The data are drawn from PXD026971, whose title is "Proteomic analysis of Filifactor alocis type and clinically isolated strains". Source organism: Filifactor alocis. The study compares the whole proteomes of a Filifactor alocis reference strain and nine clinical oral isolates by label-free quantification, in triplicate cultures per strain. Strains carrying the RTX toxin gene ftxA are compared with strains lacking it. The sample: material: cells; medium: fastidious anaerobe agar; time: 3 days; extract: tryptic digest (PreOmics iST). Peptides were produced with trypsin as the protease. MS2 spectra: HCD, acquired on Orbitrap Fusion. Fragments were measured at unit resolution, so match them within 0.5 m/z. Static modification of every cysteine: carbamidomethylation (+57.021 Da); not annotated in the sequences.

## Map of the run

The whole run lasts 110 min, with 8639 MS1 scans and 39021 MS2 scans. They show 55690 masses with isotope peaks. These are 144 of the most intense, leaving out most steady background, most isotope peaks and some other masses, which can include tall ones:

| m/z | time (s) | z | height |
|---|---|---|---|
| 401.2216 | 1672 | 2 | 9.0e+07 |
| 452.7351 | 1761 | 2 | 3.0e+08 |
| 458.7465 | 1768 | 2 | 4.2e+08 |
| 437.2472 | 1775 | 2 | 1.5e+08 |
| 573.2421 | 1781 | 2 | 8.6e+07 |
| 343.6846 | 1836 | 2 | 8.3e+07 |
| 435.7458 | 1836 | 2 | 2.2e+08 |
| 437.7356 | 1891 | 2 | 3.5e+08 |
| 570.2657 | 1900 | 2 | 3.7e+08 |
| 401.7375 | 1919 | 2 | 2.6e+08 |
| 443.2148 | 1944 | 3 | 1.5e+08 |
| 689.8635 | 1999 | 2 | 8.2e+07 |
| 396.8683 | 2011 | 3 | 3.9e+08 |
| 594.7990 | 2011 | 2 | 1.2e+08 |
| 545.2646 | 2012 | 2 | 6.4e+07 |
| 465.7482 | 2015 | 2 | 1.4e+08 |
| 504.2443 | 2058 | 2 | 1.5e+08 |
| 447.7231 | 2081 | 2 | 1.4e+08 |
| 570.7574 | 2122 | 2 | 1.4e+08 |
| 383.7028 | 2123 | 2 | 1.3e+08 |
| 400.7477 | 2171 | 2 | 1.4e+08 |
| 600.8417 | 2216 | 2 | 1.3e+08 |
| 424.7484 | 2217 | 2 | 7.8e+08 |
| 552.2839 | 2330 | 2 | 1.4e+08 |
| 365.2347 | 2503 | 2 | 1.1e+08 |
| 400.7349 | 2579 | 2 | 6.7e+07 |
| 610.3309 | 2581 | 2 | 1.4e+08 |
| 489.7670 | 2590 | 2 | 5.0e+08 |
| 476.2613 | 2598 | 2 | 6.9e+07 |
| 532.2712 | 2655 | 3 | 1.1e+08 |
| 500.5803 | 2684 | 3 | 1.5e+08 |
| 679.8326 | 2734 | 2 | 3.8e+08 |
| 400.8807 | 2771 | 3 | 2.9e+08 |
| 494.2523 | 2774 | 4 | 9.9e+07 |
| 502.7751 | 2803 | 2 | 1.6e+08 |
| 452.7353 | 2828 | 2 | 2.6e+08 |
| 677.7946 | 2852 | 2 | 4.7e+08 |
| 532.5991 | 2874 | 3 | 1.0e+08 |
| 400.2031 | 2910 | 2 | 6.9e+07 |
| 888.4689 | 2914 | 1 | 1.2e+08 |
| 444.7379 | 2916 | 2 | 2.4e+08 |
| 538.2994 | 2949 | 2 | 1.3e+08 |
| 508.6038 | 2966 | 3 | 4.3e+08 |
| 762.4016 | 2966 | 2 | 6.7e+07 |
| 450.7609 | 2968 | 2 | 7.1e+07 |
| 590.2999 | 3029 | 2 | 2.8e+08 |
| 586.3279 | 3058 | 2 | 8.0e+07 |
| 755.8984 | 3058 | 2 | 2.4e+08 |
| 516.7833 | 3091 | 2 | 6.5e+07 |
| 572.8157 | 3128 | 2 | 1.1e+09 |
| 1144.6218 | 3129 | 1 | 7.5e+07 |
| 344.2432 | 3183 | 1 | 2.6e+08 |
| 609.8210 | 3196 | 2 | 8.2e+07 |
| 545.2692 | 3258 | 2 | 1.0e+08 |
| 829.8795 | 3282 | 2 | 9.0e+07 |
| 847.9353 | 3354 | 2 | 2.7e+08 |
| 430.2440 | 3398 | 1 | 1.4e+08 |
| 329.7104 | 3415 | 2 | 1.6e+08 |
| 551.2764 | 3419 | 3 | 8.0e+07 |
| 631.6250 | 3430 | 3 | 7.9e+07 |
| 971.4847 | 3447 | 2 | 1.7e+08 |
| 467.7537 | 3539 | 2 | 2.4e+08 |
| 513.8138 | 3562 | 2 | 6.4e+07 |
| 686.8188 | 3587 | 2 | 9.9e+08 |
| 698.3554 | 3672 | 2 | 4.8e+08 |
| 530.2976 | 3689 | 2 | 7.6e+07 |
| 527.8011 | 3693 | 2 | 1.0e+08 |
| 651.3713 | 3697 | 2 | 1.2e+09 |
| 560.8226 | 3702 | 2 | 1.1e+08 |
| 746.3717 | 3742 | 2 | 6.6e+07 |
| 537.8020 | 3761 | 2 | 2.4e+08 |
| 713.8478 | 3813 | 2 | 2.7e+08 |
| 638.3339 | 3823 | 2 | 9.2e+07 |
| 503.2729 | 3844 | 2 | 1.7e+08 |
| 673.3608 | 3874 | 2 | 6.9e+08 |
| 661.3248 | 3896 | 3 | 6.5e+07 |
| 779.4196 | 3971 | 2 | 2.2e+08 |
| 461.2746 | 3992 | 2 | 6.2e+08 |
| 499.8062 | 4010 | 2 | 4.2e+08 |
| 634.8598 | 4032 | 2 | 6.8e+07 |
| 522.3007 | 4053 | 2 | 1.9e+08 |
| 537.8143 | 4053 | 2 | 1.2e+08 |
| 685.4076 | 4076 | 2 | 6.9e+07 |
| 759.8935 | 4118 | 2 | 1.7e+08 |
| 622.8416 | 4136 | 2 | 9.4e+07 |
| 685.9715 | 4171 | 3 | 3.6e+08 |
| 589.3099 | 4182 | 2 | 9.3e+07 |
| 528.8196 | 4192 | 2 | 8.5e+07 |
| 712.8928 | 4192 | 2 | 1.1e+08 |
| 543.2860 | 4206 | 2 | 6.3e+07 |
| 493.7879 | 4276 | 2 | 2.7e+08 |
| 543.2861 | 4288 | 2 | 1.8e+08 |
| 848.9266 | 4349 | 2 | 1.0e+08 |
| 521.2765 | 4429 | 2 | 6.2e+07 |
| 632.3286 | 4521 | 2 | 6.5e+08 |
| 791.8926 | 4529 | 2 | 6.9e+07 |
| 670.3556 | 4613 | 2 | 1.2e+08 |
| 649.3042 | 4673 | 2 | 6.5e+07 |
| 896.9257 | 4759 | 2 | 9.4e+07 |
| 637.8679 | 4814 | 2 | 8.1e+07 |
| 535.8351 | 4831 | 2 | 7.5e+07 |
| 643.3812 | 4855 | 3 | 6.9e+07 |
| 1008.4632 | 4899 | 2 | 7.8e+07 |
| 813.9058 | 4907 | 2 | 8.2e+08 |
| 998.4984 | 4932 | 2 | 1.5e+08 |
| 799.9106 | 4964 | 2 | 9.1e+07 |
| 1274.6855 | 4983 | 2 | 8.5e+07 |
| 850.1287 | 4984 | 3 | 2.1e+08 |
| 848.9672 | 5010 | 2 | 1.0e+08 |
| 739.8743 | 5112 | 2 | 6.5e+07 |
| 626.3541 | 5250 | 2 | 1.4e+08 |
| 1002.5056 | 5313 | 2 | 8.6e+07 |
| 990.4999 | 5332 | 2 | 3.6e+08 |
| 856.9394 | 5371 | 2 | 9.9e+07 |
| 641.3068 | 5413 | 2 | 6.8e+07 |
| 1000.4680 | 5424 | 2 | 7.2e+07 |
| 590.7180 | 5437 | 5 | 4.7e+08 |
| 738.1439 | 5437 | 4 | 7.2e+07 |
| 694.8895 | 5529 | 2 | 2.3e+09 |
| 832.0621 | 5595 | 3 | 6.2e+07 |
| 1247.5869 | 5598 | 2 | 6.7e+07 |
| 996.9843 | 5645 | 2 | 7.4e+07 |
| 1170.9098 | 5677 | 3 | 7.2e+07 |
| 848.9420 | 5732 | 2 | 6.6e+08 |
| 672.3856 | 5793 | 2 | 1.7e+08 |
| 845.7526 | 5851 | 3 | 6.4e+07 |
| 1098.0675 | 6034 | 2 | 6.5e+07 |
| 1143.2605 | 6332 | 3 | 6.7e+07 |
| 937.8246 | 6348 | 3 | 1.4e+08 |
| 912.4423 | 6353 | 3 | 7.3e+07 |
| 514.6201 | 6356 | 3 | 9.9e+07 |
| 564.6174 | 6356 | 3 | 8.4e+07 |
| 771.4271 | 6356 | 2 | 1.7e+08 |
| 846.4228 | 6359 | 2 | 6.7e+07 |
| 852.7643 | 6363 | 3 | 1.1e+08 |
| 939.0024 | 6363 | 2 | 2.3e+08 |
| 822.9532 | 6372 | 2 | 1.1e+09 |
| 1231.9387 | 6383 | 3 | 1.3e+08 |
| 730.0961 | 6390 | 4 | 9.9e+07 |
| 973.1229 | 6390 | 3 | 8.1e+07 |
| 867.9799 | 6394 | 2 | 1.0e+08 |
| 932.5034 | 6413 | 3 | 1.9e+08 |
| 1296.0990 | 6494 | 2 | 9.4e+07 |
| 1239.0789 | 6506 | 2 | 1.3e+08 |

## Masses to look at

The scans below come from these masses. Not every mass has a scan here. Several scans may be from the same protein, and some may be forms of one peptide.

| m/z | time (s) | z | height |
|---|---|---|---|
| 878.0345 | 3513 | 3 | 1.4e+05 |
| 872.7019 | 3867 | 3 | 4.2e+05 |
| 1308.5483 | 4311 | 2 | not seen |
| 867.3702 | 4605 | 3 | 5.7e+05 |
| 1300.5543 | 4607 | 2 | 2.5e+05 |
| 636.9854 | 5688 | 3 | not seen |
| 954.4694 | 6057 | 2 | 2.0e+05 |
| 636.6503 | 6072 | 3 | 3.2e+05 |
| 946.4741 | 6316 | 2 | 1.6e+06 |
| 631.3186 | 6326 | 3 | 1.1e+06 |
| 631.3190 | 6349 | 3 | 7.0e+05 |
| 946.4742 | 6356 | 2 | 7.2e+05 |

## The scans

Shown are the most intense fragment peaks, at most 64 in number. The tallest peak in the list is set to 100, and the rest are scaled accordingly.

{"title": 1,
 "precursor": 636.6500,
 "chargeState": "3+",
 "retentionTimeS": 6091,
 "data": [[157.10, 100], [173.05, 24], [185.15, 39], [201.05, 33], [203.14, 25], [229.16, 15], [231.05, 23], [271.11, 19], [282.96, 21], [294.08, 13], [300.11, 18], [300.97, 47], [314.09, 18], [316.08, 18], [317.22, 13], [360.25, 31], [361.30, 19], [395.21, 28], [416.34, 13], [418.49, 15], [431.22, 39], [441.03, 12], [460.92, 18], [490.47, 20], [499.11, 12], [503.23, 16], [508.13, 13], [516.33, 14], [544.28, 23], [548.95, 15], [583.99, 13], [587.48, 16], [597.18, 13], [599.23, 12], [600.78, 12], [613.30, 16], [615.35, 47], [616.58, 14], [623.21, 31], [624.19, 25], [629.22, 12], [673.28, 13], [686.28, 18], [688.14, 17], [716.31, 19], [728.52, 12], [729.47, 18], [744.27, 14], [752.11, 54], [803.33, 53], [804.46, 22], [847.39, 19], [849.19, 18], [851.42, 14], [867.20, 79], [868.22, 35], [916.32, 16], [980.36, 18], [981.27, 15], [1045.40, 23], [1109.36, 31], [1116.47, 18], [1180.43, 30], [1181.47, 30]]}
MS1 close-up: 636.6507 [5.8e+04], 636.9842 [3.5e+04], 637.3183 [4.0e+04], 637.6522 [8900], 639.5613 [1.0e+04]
Sequence: AIMVEAIAELDEDLTM[+15.9949]K
Match confidence: 99%
Close rivals: none
Protein: Elongation factor G (fusA, D6GR12)
Explained peaks: a(2) (157.10); y(7) (867.20); y(6) (752.11); b(6) (615.35); b(2) (185.15); y(7) 13C (868.22); y(9) (1109.36); y(5) (623.21); y(10) (1180.43); y(3) (395.21); b(5) (544.28); y(7)-H2O (849.19); y(8) (980.36); b(3) (316.08); y(4) (508.13); y(2) (294.08); b(6)-H2O (597.18)

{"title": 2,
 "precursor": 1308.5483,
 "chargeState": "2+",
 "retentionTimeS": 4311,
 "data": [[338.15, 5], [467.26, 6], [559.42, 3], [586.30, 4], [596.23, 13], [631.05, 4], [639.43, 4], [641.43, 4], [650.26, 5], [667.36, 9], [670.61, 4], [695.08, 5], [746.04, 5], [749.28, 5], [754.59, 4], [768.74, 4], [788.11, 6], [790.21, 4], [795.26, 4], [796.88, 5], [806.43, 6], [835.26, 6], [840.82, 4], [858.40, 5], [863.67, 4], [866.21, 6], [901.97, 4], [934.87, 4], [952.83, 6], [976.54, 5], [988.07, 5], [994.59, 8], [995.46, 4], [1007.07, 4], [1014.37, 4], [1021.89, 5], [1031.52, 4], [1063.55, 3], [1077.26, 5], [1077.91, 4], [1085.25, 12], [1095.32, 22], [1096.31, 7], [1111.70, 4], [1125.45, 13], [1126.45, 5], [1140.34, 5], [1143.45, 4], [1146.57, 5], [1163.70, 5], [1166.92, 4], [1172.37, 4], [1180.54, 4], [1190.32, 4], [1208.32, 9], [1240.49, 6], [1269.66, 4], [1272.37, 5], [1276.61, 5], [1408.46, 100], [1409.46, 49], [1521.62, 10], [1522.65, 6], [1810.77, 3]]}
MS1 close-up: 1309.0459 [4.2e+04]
Sequence: LGTEM[+15.9949]EECEIPADMQAQAEEYR
Match confidence: 99%
Close rivals: none
Protein: Elongation factor G (fusA, D6GR12)
Explained peaks: y(12) (1408.46); y(12) 13C (1409.46); b(9) (1095.32); y(4) (596.23); y(9) (1125.45); y(13) (1521.62); y(5) (667.36); b(10) (1208.32); y(8) (994.59); b(9) 13C (1096.31); y(13) 13C (1522.65); b(7) (806.43); y(10) (1240.49); y(3) (467.26); y(7) (866.21); y(2) (338.15); b(9)-H2O (1077.26); y(8)-H2O (976.54); y(5)-NH3 (650.26); y(9) 13C (1126.45); a(10) (1180.54); y(6) (795.26); y(8) 13C (995.46); b(10)-H2O (1190.32); y(15) (1810.77)

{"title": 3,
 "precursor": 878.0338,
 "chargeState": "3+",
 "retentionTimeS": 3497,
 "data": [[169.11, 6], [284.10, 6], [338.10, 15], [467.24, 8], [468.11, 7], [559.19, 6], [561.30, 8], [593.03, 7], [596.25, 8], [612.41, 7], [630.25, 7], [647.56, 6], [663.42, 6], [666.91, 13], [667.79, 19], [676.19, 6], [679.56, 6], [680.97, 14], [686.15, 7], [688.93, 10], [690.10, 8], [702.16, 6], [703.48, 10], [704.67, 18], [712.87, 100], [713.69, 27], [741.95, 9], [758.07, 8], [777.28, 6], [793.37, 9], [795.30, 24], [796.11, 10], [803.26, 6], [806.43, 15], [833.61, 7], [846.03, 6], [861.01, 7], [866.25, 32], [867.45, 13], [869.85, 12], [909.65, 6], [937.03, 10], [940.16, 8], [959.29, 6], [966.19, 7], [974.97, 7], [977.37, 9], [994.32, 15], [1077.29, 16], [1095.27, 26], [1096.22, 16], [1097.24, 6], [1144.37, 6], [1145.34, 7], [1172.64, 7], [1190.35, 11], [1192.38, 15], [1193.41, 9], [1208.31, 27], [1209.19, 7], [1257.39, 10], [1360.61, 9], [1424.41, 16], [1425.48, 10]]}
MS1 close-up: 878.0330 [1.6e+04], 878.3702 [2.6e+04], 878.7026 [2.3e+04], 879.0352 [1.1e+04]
Relative to scan 2, this peptide measures about 16.00 Da heavier. The peaks in common include scan 2's b(9), b(10), y(2), y(3), y(4), y(6), y(7) and y(8). Moved by the same mass: scan 2's y(12) to 1424.41.
Sequence: LGTEM[+15.9949]EECEIPADM[+15.9949]QAQAEEYR
Match confidence: 99%
Close rivals: none
Protein: Elongation factor G (fusA, D6GR12)
Explained peaks: y(12)++ (712.87); y(7) (866.25); b(10) (1208.31); b(9) (1095.27); y(6) (795.30); b(9) 13C (1096.22); y(12) (1424.41); b(9)-H2O (1077.29); b(7) (806.43); y(2) (338.10); y(8) (994.32); y(7) 13C (867.45); b(10)-H2O (1190.35); y(6) 13C (796.11); y(12) 13C (1425.48); b(12)++ (688.93); y(8)-NH3 (977.37); y(4) (596.25); y(3) (467.24); y(14)++ (833.61); b(10) 13C (1209.19); b(8) (966.19); y(6)-H2O (777.28)

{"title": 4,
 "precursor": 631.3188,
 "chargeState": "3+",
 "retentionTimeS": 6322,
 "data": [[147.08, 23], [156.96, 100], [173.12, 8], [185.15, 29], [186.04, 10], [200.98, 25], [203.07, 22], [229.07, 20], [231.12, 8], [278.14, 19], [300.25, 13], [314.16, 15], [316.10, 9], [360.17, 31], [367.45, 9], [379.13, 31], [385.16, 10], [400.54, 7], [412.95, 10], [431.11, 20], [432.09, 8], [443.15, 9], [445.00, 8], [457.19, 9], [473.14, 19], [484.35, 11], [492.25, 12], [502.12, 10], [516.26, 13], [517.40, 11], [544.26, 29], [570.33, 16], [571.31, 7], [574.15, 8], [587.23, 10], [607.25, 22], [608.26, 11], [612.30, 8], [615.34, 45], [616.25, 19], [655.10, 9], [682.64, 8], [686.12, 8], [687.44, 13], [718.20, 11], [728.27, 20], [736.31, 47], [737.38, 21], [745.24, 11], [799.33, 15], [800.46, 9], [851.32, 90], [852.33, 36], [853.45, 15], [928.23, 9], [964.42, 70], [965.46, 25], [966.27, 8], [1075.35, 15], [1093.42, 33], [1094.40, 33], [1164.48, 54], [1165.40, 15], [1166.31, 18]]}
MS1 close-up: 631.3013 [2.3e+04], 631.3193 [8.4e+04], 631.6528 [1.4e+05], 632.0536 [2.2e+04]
Relative to scan 1, this peptide measures about 15.99 Da lighter. Shared peaks include scan 1's b(2), b(3), b(5) and b(6). Moved by the same mass: scan 1's y(2) to 278.14, y(3) to 379.13, y(4) to 492.25, y(5) to 607.25, y(6) to 736.31.
Sequence: AIMVEAIAELDEDLTMK
Match confidence: 99%
Close rivals: none
Protein: Elongation factor G (fusA, D6GR12)
Explained peaks: a(2) (156.96); y(7) (851.32); y(8) (964.42); y(10) (1164.48); y(6) (736.31); b(6) (615.34); y(7) 13C (852.33); y(9) (1093.42); y(3) (379.13); b(2) (185.15); b(5) (544.26); y(8) 13C (965.46); y(1) (147.08); y(5) (607.25); y(6) 13C (737.38); b(7) (728.27); b(6) 13C (616.25); y(2) (278.14); y(10) 13C (1165.40); a(5) (516.26); y(4) (492.25); y(5) 13C (608.26); a(6) (587.23); b(3) (316.10); b(8)++ (400.54)

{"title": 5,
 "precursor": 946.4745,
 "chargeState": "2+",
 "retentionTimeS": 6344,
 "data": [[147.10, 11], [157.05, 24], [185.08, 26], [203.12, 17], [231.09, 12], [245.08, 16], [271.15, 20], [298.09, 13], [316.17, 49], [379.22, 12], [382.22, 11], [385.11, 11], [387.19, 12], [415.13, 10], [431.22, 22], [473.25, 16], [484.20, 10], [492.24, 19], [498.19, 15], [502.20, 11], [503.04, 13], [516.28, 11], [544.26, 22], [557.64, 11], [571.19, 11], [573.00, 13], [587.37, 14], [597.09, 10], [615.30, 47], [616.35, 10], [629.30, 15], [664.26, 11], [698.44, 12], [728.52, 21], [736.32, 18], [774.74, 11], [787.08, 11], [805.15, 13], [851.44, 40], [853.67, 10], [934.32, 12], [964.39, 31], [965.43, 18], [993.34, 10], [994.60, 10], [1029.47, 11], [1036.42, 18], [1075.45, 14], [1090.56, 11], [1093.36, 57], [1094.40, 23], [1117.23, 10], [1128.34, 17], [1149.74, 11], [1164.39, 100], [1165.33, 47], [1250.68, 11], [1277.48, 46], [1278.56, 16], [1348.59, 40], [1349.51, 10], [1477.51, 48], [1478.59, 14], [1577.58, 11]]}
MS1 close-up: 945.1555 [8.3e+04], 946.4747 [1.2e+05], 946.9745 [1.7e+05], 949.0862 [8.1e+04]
The same neutral mass as scan 4, in a different charge state and at about the same time. The peaks in common include that scan's y(1), y(3), y(4), y(6), y(7), y(8), y(9) and y(10).
Sequence: AIMVEAIAELDEDLTMK
Match confidence: 99%
Close rivals: none
Protein: Elongation factor G (fusA, D6GR12)
Explained peaks: y(10) (1164.39); y(9) (1093.36); b(3) (316.17); y(13) (1477.51); y(10) 13C (1165.33); b(6) (615.30); y(11) (1277.48); y(12) (1348.59); y(7) (851.44); y(8) (964.39); b(2) (185.08); a(2) (157.05); y(9) 13C (1094.40); b(5) (544.26); y(4) (492.24); y(6) (736.32); y(8) 13C (965.43); y(11) 13C (1278.56); y(9)-H2O (1075.45); y(13) 13C (1478.59); a(6) (587.37); b(3)-H2O (298.09); a(4) (387.19); y(3) (379.22); a(5) (516.28); y(1) (147.10); y(12) 13C (1349.51); b(4) (415.13); b(6) 13C (616.35)

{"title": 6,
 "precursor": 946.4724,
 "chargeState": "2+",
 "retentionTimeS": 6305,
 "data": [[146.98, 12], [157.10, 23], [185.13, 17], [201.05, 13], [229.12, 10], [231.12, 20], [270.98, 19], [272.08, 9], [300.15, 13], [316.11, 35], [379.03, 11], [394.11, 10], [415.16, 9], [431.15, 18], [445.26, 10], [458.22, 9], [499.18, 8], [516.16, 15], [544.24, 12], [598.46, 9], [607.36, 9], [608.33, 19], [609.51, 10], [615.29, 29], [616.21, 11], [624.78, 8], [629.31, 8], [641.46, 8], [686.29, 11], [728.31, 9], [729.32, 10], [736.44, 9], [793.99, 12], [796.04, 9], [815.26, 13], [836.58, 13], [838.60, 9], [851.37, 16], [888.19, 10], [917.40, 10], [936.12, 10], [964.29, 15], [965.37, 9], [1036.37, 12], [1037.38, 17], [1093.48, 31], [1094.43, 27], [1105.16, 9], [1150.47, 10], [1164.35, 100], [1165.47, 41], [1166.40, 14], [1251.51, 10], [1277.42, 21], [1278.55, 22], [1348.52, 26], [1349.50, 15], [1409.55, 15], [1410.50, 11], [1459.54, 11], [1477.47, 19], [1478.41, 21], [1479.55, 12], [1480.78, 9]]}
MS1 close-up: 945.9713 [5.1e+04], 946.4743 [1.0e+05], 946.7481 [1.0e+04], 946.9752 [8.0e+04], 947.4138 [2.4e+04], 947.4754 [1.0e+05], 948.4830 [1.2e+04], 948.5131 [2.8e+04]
Same precursor as scan 5. Shared peaks include scan 5's y(6), y(7), y(8), y(9), y(10), y(11), y(12) and y(13).
Sequence: AIMVEAIAELDEDLTMK
Match confidence: 99%
Close rivals: none
Protein: Elongation factor G (fusA, D6GR12)
Explained peaks: y(10) (1164.35); y(10) 13C (1165.47); b(3) (316.11); y(9) (1093.48); b(6) (615.29); y(12) (1348.52); a(2) (157.10); y(11) 13C (1278.55); y(11) (1277.42); y(13) 13C (1478.41); y(13) (1477.47); b(2) (185.13); y(7) (851.37); a(5) (516.16); y(8) (964.29); y(12) 13C (1349.50); b(5) (544.24); y(1) (146.98); b(6) 13C (616.21); y(3) (379.03); y(13)-H2O (1459.54); y(5) (607.36); b(7) (728.31); y(6) (736.44); y(8) 13C (965.37); b(4) (415.16)

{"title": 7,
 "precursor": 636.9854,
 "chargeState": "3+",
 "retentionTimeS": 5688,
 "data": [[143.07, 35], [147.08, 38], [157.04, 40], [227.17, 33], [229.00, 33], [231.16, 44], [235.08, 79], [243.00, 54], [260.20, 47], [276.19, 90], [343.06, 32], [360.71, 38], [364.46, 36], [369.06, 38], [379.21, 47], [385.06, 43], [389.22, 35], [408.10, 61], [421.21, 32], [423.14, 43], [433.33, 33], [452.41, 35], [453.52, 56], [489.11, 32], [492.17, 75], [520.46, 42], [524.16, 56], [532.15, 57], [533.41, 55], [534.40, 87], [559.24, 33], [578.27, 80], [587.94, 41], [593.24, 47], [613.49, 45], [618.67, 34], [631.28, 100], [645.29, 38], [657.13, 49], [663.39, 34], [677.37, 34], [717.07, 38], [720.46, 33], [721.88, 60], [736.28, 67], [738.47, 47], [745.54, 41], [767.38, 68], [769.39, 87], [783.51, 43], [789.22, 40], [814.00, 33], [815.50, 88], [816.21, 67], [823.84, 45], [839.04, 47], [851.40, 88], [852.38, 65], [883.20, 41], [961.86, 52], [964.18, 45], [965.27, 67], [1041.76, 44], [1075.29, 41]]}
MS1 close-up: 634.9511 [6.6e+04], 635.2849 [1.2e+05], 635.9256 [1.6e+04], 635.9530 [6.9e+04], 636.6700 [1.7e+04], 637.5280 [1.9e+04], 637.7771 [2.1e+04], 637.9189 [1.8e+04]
Sequence: AIM[+15.9949]VEAIAELDEDLTMK isolated at M+1
Match confidence: 99%
Close rivals: none
Protein: Elongation factor G (fusA, D6GR12)
Explained peaks: b(6) (631.28); y(7) (851.40); b(8) (815.50); y(4) (492.17); y(6) (736.28); b(15)++ (816.21); b(8)++ (408.10); y(3) (379.21); y(14)++ (789.22); a(2) (157.04); y(1) (147.08)

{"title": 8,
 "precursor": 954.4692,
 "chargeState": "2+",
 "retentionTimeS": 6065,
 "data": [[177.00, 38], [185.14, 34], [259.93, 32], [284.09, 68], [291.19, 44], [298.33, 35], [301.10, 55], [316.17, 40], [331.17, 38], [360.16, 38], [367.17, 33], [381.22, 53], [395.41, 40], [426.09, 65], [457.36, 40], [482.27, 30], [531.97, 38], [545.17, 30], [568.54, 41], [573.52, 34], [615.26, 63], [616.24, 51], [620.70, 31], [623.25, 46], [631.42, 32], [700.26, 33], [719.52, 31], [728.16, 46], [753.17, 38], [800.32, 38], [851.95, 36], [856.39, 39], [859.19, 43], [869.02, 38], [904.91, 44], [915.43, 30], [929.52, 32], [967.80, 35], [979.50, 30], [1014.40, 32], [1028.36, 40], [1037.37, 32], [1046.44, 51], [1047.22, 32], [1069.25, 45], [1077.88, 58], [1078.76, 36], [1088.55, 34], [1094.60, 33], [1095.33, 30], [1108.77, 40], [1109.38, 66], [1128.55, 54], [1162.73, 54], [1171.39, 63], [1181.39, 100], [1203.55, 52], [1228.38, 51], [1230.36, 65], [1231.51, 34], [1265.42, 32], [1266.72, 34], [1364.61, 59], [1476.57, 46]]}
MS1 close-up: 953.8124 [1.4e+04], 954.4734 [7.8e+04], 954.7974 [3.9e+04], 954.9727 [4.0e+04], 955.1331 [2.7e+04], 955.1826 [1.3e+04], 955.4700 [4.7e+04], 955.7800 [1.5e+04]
Same neutral mass as scan 1, in a different charge state and at about the same time. Recurring here: scan 1's b(2), b(3), b(6), y(5) and y(9).
Sequence: AIMVEAIAELDEDLTM[+15.9949]K
Match confidence: 95%
Close rivals: none
Protein: Elongation factor G (fusA, D6GR12)
Explained peaks: y(9) (1109.38); b(6) (615.26); y(12) (1364.61); y(5) (623.25); b(3) (316.17); b(2) (185.14)

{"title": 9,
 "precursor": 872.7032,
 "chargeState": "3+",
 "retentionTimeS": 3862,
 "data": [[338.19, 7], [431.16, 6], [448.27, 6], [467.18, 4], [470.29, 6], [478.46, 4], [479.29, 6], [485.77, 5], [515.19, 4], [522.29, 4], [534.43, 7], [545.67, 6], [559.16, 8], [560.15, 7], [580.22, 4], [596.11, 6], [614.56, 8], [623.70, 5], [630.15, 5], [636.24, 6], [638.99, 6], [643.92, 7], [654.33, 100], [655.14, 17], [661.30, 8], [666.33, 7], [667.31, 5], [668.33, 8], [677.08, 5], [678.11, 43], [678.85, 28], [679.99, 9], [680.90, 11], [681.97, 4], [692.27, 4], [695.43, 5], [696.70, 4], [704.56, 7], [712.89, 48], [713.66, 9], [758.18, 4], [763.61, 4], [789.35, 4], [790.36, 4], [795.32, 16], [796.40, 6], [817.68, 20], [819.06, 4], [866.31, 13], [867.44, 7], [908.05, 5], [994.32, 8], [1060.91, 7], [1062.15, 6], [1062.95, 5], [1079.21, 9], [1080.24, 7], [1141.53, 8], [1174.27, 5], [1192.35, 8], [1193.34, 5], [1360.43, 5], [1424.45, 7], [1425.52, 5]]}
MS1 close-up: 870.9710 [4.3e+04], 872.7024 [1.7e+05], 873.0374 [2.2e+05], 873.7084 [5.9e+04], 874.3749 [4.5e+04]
The same neutral mass as scan 2, at another charge, but 7 min earlier. A modification may sit on another residue here, which would move the fragments between the two sites. The peaks in common include scan 2's y(2), y(3), y(4), y(6), y(7) and y(8).
Sequence: LGTEMEECEIPADM[+15.9949]QAQAEEYR
Match confidence: 99%
Close rivals: none
Protein: Elongation factor G (fusA, D6GR12)
Explained peaks: y(12)++ (712.89); y(6) (795.32); y(7) (866.31); b(12)++ (680.90); b(9) (1079.21); y(8) (994.32); b(10) (1192.35); b(6) (661.30); y(9) (1141.53); y(2) (338.19); y(12) (1424.45); y(7) 13C (867.44); b(9) 13C (1080.24); y(4) (596.11); y(6) 13C (796.40); b(12) (1360.43); y(12) 13C (1425.52); b(10) 13C (1193.34); y(3) (467.18)

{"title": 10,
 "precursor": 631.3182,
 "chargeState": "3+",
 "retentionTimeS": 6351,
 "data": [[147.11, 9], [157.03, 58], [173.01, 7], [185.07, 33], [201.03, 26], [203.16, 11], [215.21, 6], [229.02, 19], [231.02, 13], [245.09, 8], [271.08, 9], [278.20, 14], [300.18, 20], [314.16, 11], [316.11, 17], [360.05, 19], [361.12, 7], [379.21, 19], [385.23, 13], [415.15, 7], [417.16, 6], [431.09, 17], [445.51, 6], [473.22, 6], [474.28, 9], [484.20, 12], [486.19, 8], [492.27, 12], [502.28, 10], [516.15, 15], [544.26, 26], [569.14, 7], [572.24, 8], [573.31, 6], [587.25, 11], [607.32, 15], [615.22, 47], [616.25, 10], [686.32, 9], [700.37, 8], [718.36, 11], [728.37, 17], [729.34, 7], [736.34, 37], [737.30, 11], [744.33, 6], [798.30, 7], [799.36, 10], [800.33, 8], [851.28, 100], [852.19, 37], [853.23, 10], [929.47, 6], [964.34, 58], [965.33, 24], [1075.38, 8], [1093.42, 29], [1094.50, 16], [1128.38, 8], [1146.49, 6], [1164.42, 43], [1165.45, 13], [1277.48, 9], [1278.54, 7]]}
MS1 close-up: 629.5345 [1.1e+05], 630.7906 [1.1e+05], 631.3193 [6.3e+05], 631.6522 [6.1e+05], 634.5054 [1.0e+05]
The same neutral mass as scan 5, at another charge and at about the same time. Shared peaks include that scan's y(3), y(4), y(6), y(7), y(8), y(9), y(10) and y(11).
Sequence: AIMVEAIAELDEDLTMK
Match confidence: 99%
Close rivals: none
Protein: Elongation factor G (fusA, D6GR12)
Explained peaks: y(7) (851.28); y(8) (964.34); a(2) (157.03); b(6) (615.22); y(10) (1164.42); y(7) 13C (852.19); y(6) (736.34); b(2) (185.07); y(9) (1093.42); b(5) (544.26); y(8) 13C (965.33); y(3) (379.21); b(7) (728.37); b(3) (316.11); y(9) 13C (1094.50); y(5) (607.32); y(2) (278.20); y(10) 13C (1165.45); y(4) (492.27); a(6) (587.25); y(6)-H2O (718.36); y(6) 13C (737.30); b(8) (799.36); b(6) 13C (616.25); y(1) (147.11); y(11) (1277.48); a(7) (700.37); y(9)-H2O (1075.38); b(7) 13C (729.34); b(4) (415.15); y(11) 13C (1278.54); y(10)-H2O (1146.49)

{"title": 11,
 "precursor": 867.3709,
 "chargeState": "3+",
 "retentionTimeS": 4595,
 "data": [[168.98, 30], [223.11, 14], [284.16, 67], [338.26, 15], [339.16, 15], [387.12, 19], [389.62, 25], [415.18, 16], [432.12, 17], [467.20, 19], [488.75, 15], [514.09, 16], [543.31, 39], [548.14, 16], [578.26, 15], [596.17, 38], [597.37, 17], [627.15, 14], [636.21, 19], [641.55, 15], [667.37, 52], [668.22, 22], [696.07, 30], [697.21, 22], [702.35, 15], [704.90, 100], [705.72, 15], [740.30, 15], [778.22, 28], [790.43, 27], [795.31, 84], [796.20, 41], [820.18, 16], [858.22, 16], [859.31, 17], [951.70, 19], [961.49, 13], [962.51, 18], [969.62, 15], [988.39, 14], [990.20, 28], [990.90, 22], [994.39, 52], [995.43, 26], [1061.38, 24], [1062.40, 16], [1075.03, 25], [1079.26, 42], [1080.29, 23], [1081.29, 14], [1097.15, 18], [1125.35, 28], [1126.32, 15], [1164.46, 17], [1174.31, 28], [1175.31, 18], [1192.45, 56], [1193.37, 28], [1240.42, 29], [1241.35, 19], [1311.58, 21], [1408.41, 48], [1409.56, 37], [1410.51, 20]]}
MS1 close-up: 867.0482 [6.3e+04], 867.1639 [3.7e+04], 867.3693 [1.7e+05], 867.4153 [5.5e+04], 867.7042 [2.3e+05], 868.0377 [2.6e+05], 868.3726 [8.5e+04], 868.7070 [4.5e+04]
Relative to scan 2, this peptide measures about 15.99 Da lighter. The peaks in common include that scan's y(3), y(4), y(5), y(6), y(8), y(9), y(10) and y(12). Moved by the same mass: that scan's b(7) to 790.43, b(9) to 1079.26, b(10) to 1192.45.
Sequence: LGTEMEECEIPADMQAQAEEYR
Match confidence: 99%
Close rivals: none
Protein: Elongation factor G (fusA, D6GR12)
Explained peaks: y(12)++ (704.90); y(6) (795.31); b(10) (1192.45); y(5) (667.37); y(8) (994.39); y(12) (1408.41); b(9) (1079.26); y(6) 13C (796.20); y(4) (596.17); y(12) 13C (1409.56); y(10) (1240.42); y(9) (1125.35); y(6)-NH3 (778.22); b(10) 13C (1193.37); b(10)-H2O (1174.31); b(7) (790.43); y(8) 13C (995.43); b(9)-H2O (1061.38); b(9) 13C (1080.29); y(5) 13C (668.22); y(11) (1311.58); b(11)-H2O++ (636.21); y(10) 13C (1241.35); y(3) (467.20); b(10)-H2O 13C (1175.31); b(5)-H2O (514.09); b(9)-H2O 13C (1062.40); y(4)-H2O (578.26); y(9) 13C (1126.32); y(2) (338.26); y(16)-H2O++ (961.49)

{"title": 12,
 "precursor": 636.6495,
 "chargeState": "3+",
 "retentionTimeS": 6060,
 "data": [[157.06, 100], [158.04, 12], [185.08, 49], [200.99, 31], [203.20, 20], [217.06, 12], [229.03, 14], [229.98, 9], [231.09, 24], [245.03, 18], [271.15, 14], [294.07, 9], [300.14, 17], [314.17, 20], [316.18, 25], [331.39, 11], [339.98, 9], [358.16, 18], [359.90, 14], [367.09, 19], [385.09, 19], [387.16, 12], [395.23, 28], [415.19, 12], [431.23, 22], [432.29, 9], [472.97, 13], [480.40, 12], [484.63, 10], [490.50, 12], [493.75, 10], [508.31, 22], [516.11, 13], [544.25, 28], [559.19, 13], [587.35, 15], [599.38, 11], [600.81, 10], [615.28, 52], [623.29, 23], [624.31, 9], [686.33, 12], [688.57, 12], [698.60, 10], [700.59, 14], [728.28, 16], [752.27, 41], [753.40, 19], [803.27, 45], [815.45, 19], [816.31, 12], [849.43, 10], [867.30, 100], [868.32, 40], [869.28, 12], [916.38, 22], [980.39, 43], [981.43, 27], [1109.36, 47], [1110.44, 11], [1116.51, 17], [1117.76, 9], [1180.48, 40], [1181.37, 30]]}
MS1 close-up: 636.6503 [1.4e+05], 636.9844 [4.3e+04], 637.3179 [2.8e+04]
Same precursor as scan 1. Shared peaks include that scan's y(3), y(4), y(5), y(6), y(7), y(8), y(9) and y(10).
Sequence: AIMVEAIAELDEDLTM[+15.9949]K
Match confidence: 99%
Close rivals: none
Protein: Elongation factor G (fusA, D6GR12)
Explained peaks: y(7) (867.30); a(2) (157.06); b(6) (615.28); b(2) (185.08); y(9) (1109.36); y(8) (980.39); y(6) (752.27); y(10) (1180.48); y(7) 13C (868.32); y(10) 13C (1181.37); y(3) (395.23); b(5) (544.25); y(8) 13C (981.43); b(3) (316.18); y(5) (623.29); y(4) (508.31); y(6) 13C (753.40); b(7) (728.28); b(4) (415.19); a(4) (387.16); y(9) 13C (1110.44); y(5) 13C (624.31); y(2) (294.07)

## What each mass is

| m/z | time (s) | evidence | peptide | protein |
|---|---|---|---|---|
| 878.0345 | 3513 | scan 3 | LGTEM[+15.9949]EECEIPADM[+15.9949]QAQAEEYR | fusA |
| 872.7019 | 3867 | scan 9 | LGTEMEECEIPADM[+15.9949]QAQAEEYR | fusA |
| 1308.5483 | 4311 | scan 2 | LGTEM[+15.9949]EECEIPADMQAQAEEYR | fusA |
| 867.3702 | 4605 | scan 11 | LGTEMEECEIPADMQAQAEEYR | fusA |
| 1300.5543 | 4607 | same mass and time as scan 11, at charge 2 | LGTEMEECEIPADMQAQAEEYR | fusA |
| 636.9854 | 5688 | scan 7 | AIM[+15.9949]VEAIAELDEDLTMK isolated at M+1 | fusA |
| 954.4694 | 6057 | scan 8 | AIMVEAIAELDEDLTM[+15.9949]K | fusA |
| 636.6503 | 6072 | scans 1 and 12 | AIMVEAIAELDEDLTM[+15.9949]K | fusA |
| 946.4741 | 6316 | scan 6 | AIMVEAIAELDEDLTMK | fusA |
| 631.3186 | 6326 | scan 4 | AIMVEAIAELDEDLTMK | fusA |
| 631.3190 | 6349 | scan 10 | AIMVEAIAELDEDLTMK | fusA |
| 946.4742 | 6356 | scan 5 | AIMVEAIAELDEDLTMK | fusA |

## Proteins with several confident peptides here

- Scans 1, 2, 3, 4, 5, 6, 7, 8, 9, 10, 11 and 12: 2 peptides of Elongation factor G (fusA, D6GR12). These scans cover residues 190-228 of its 690 residues.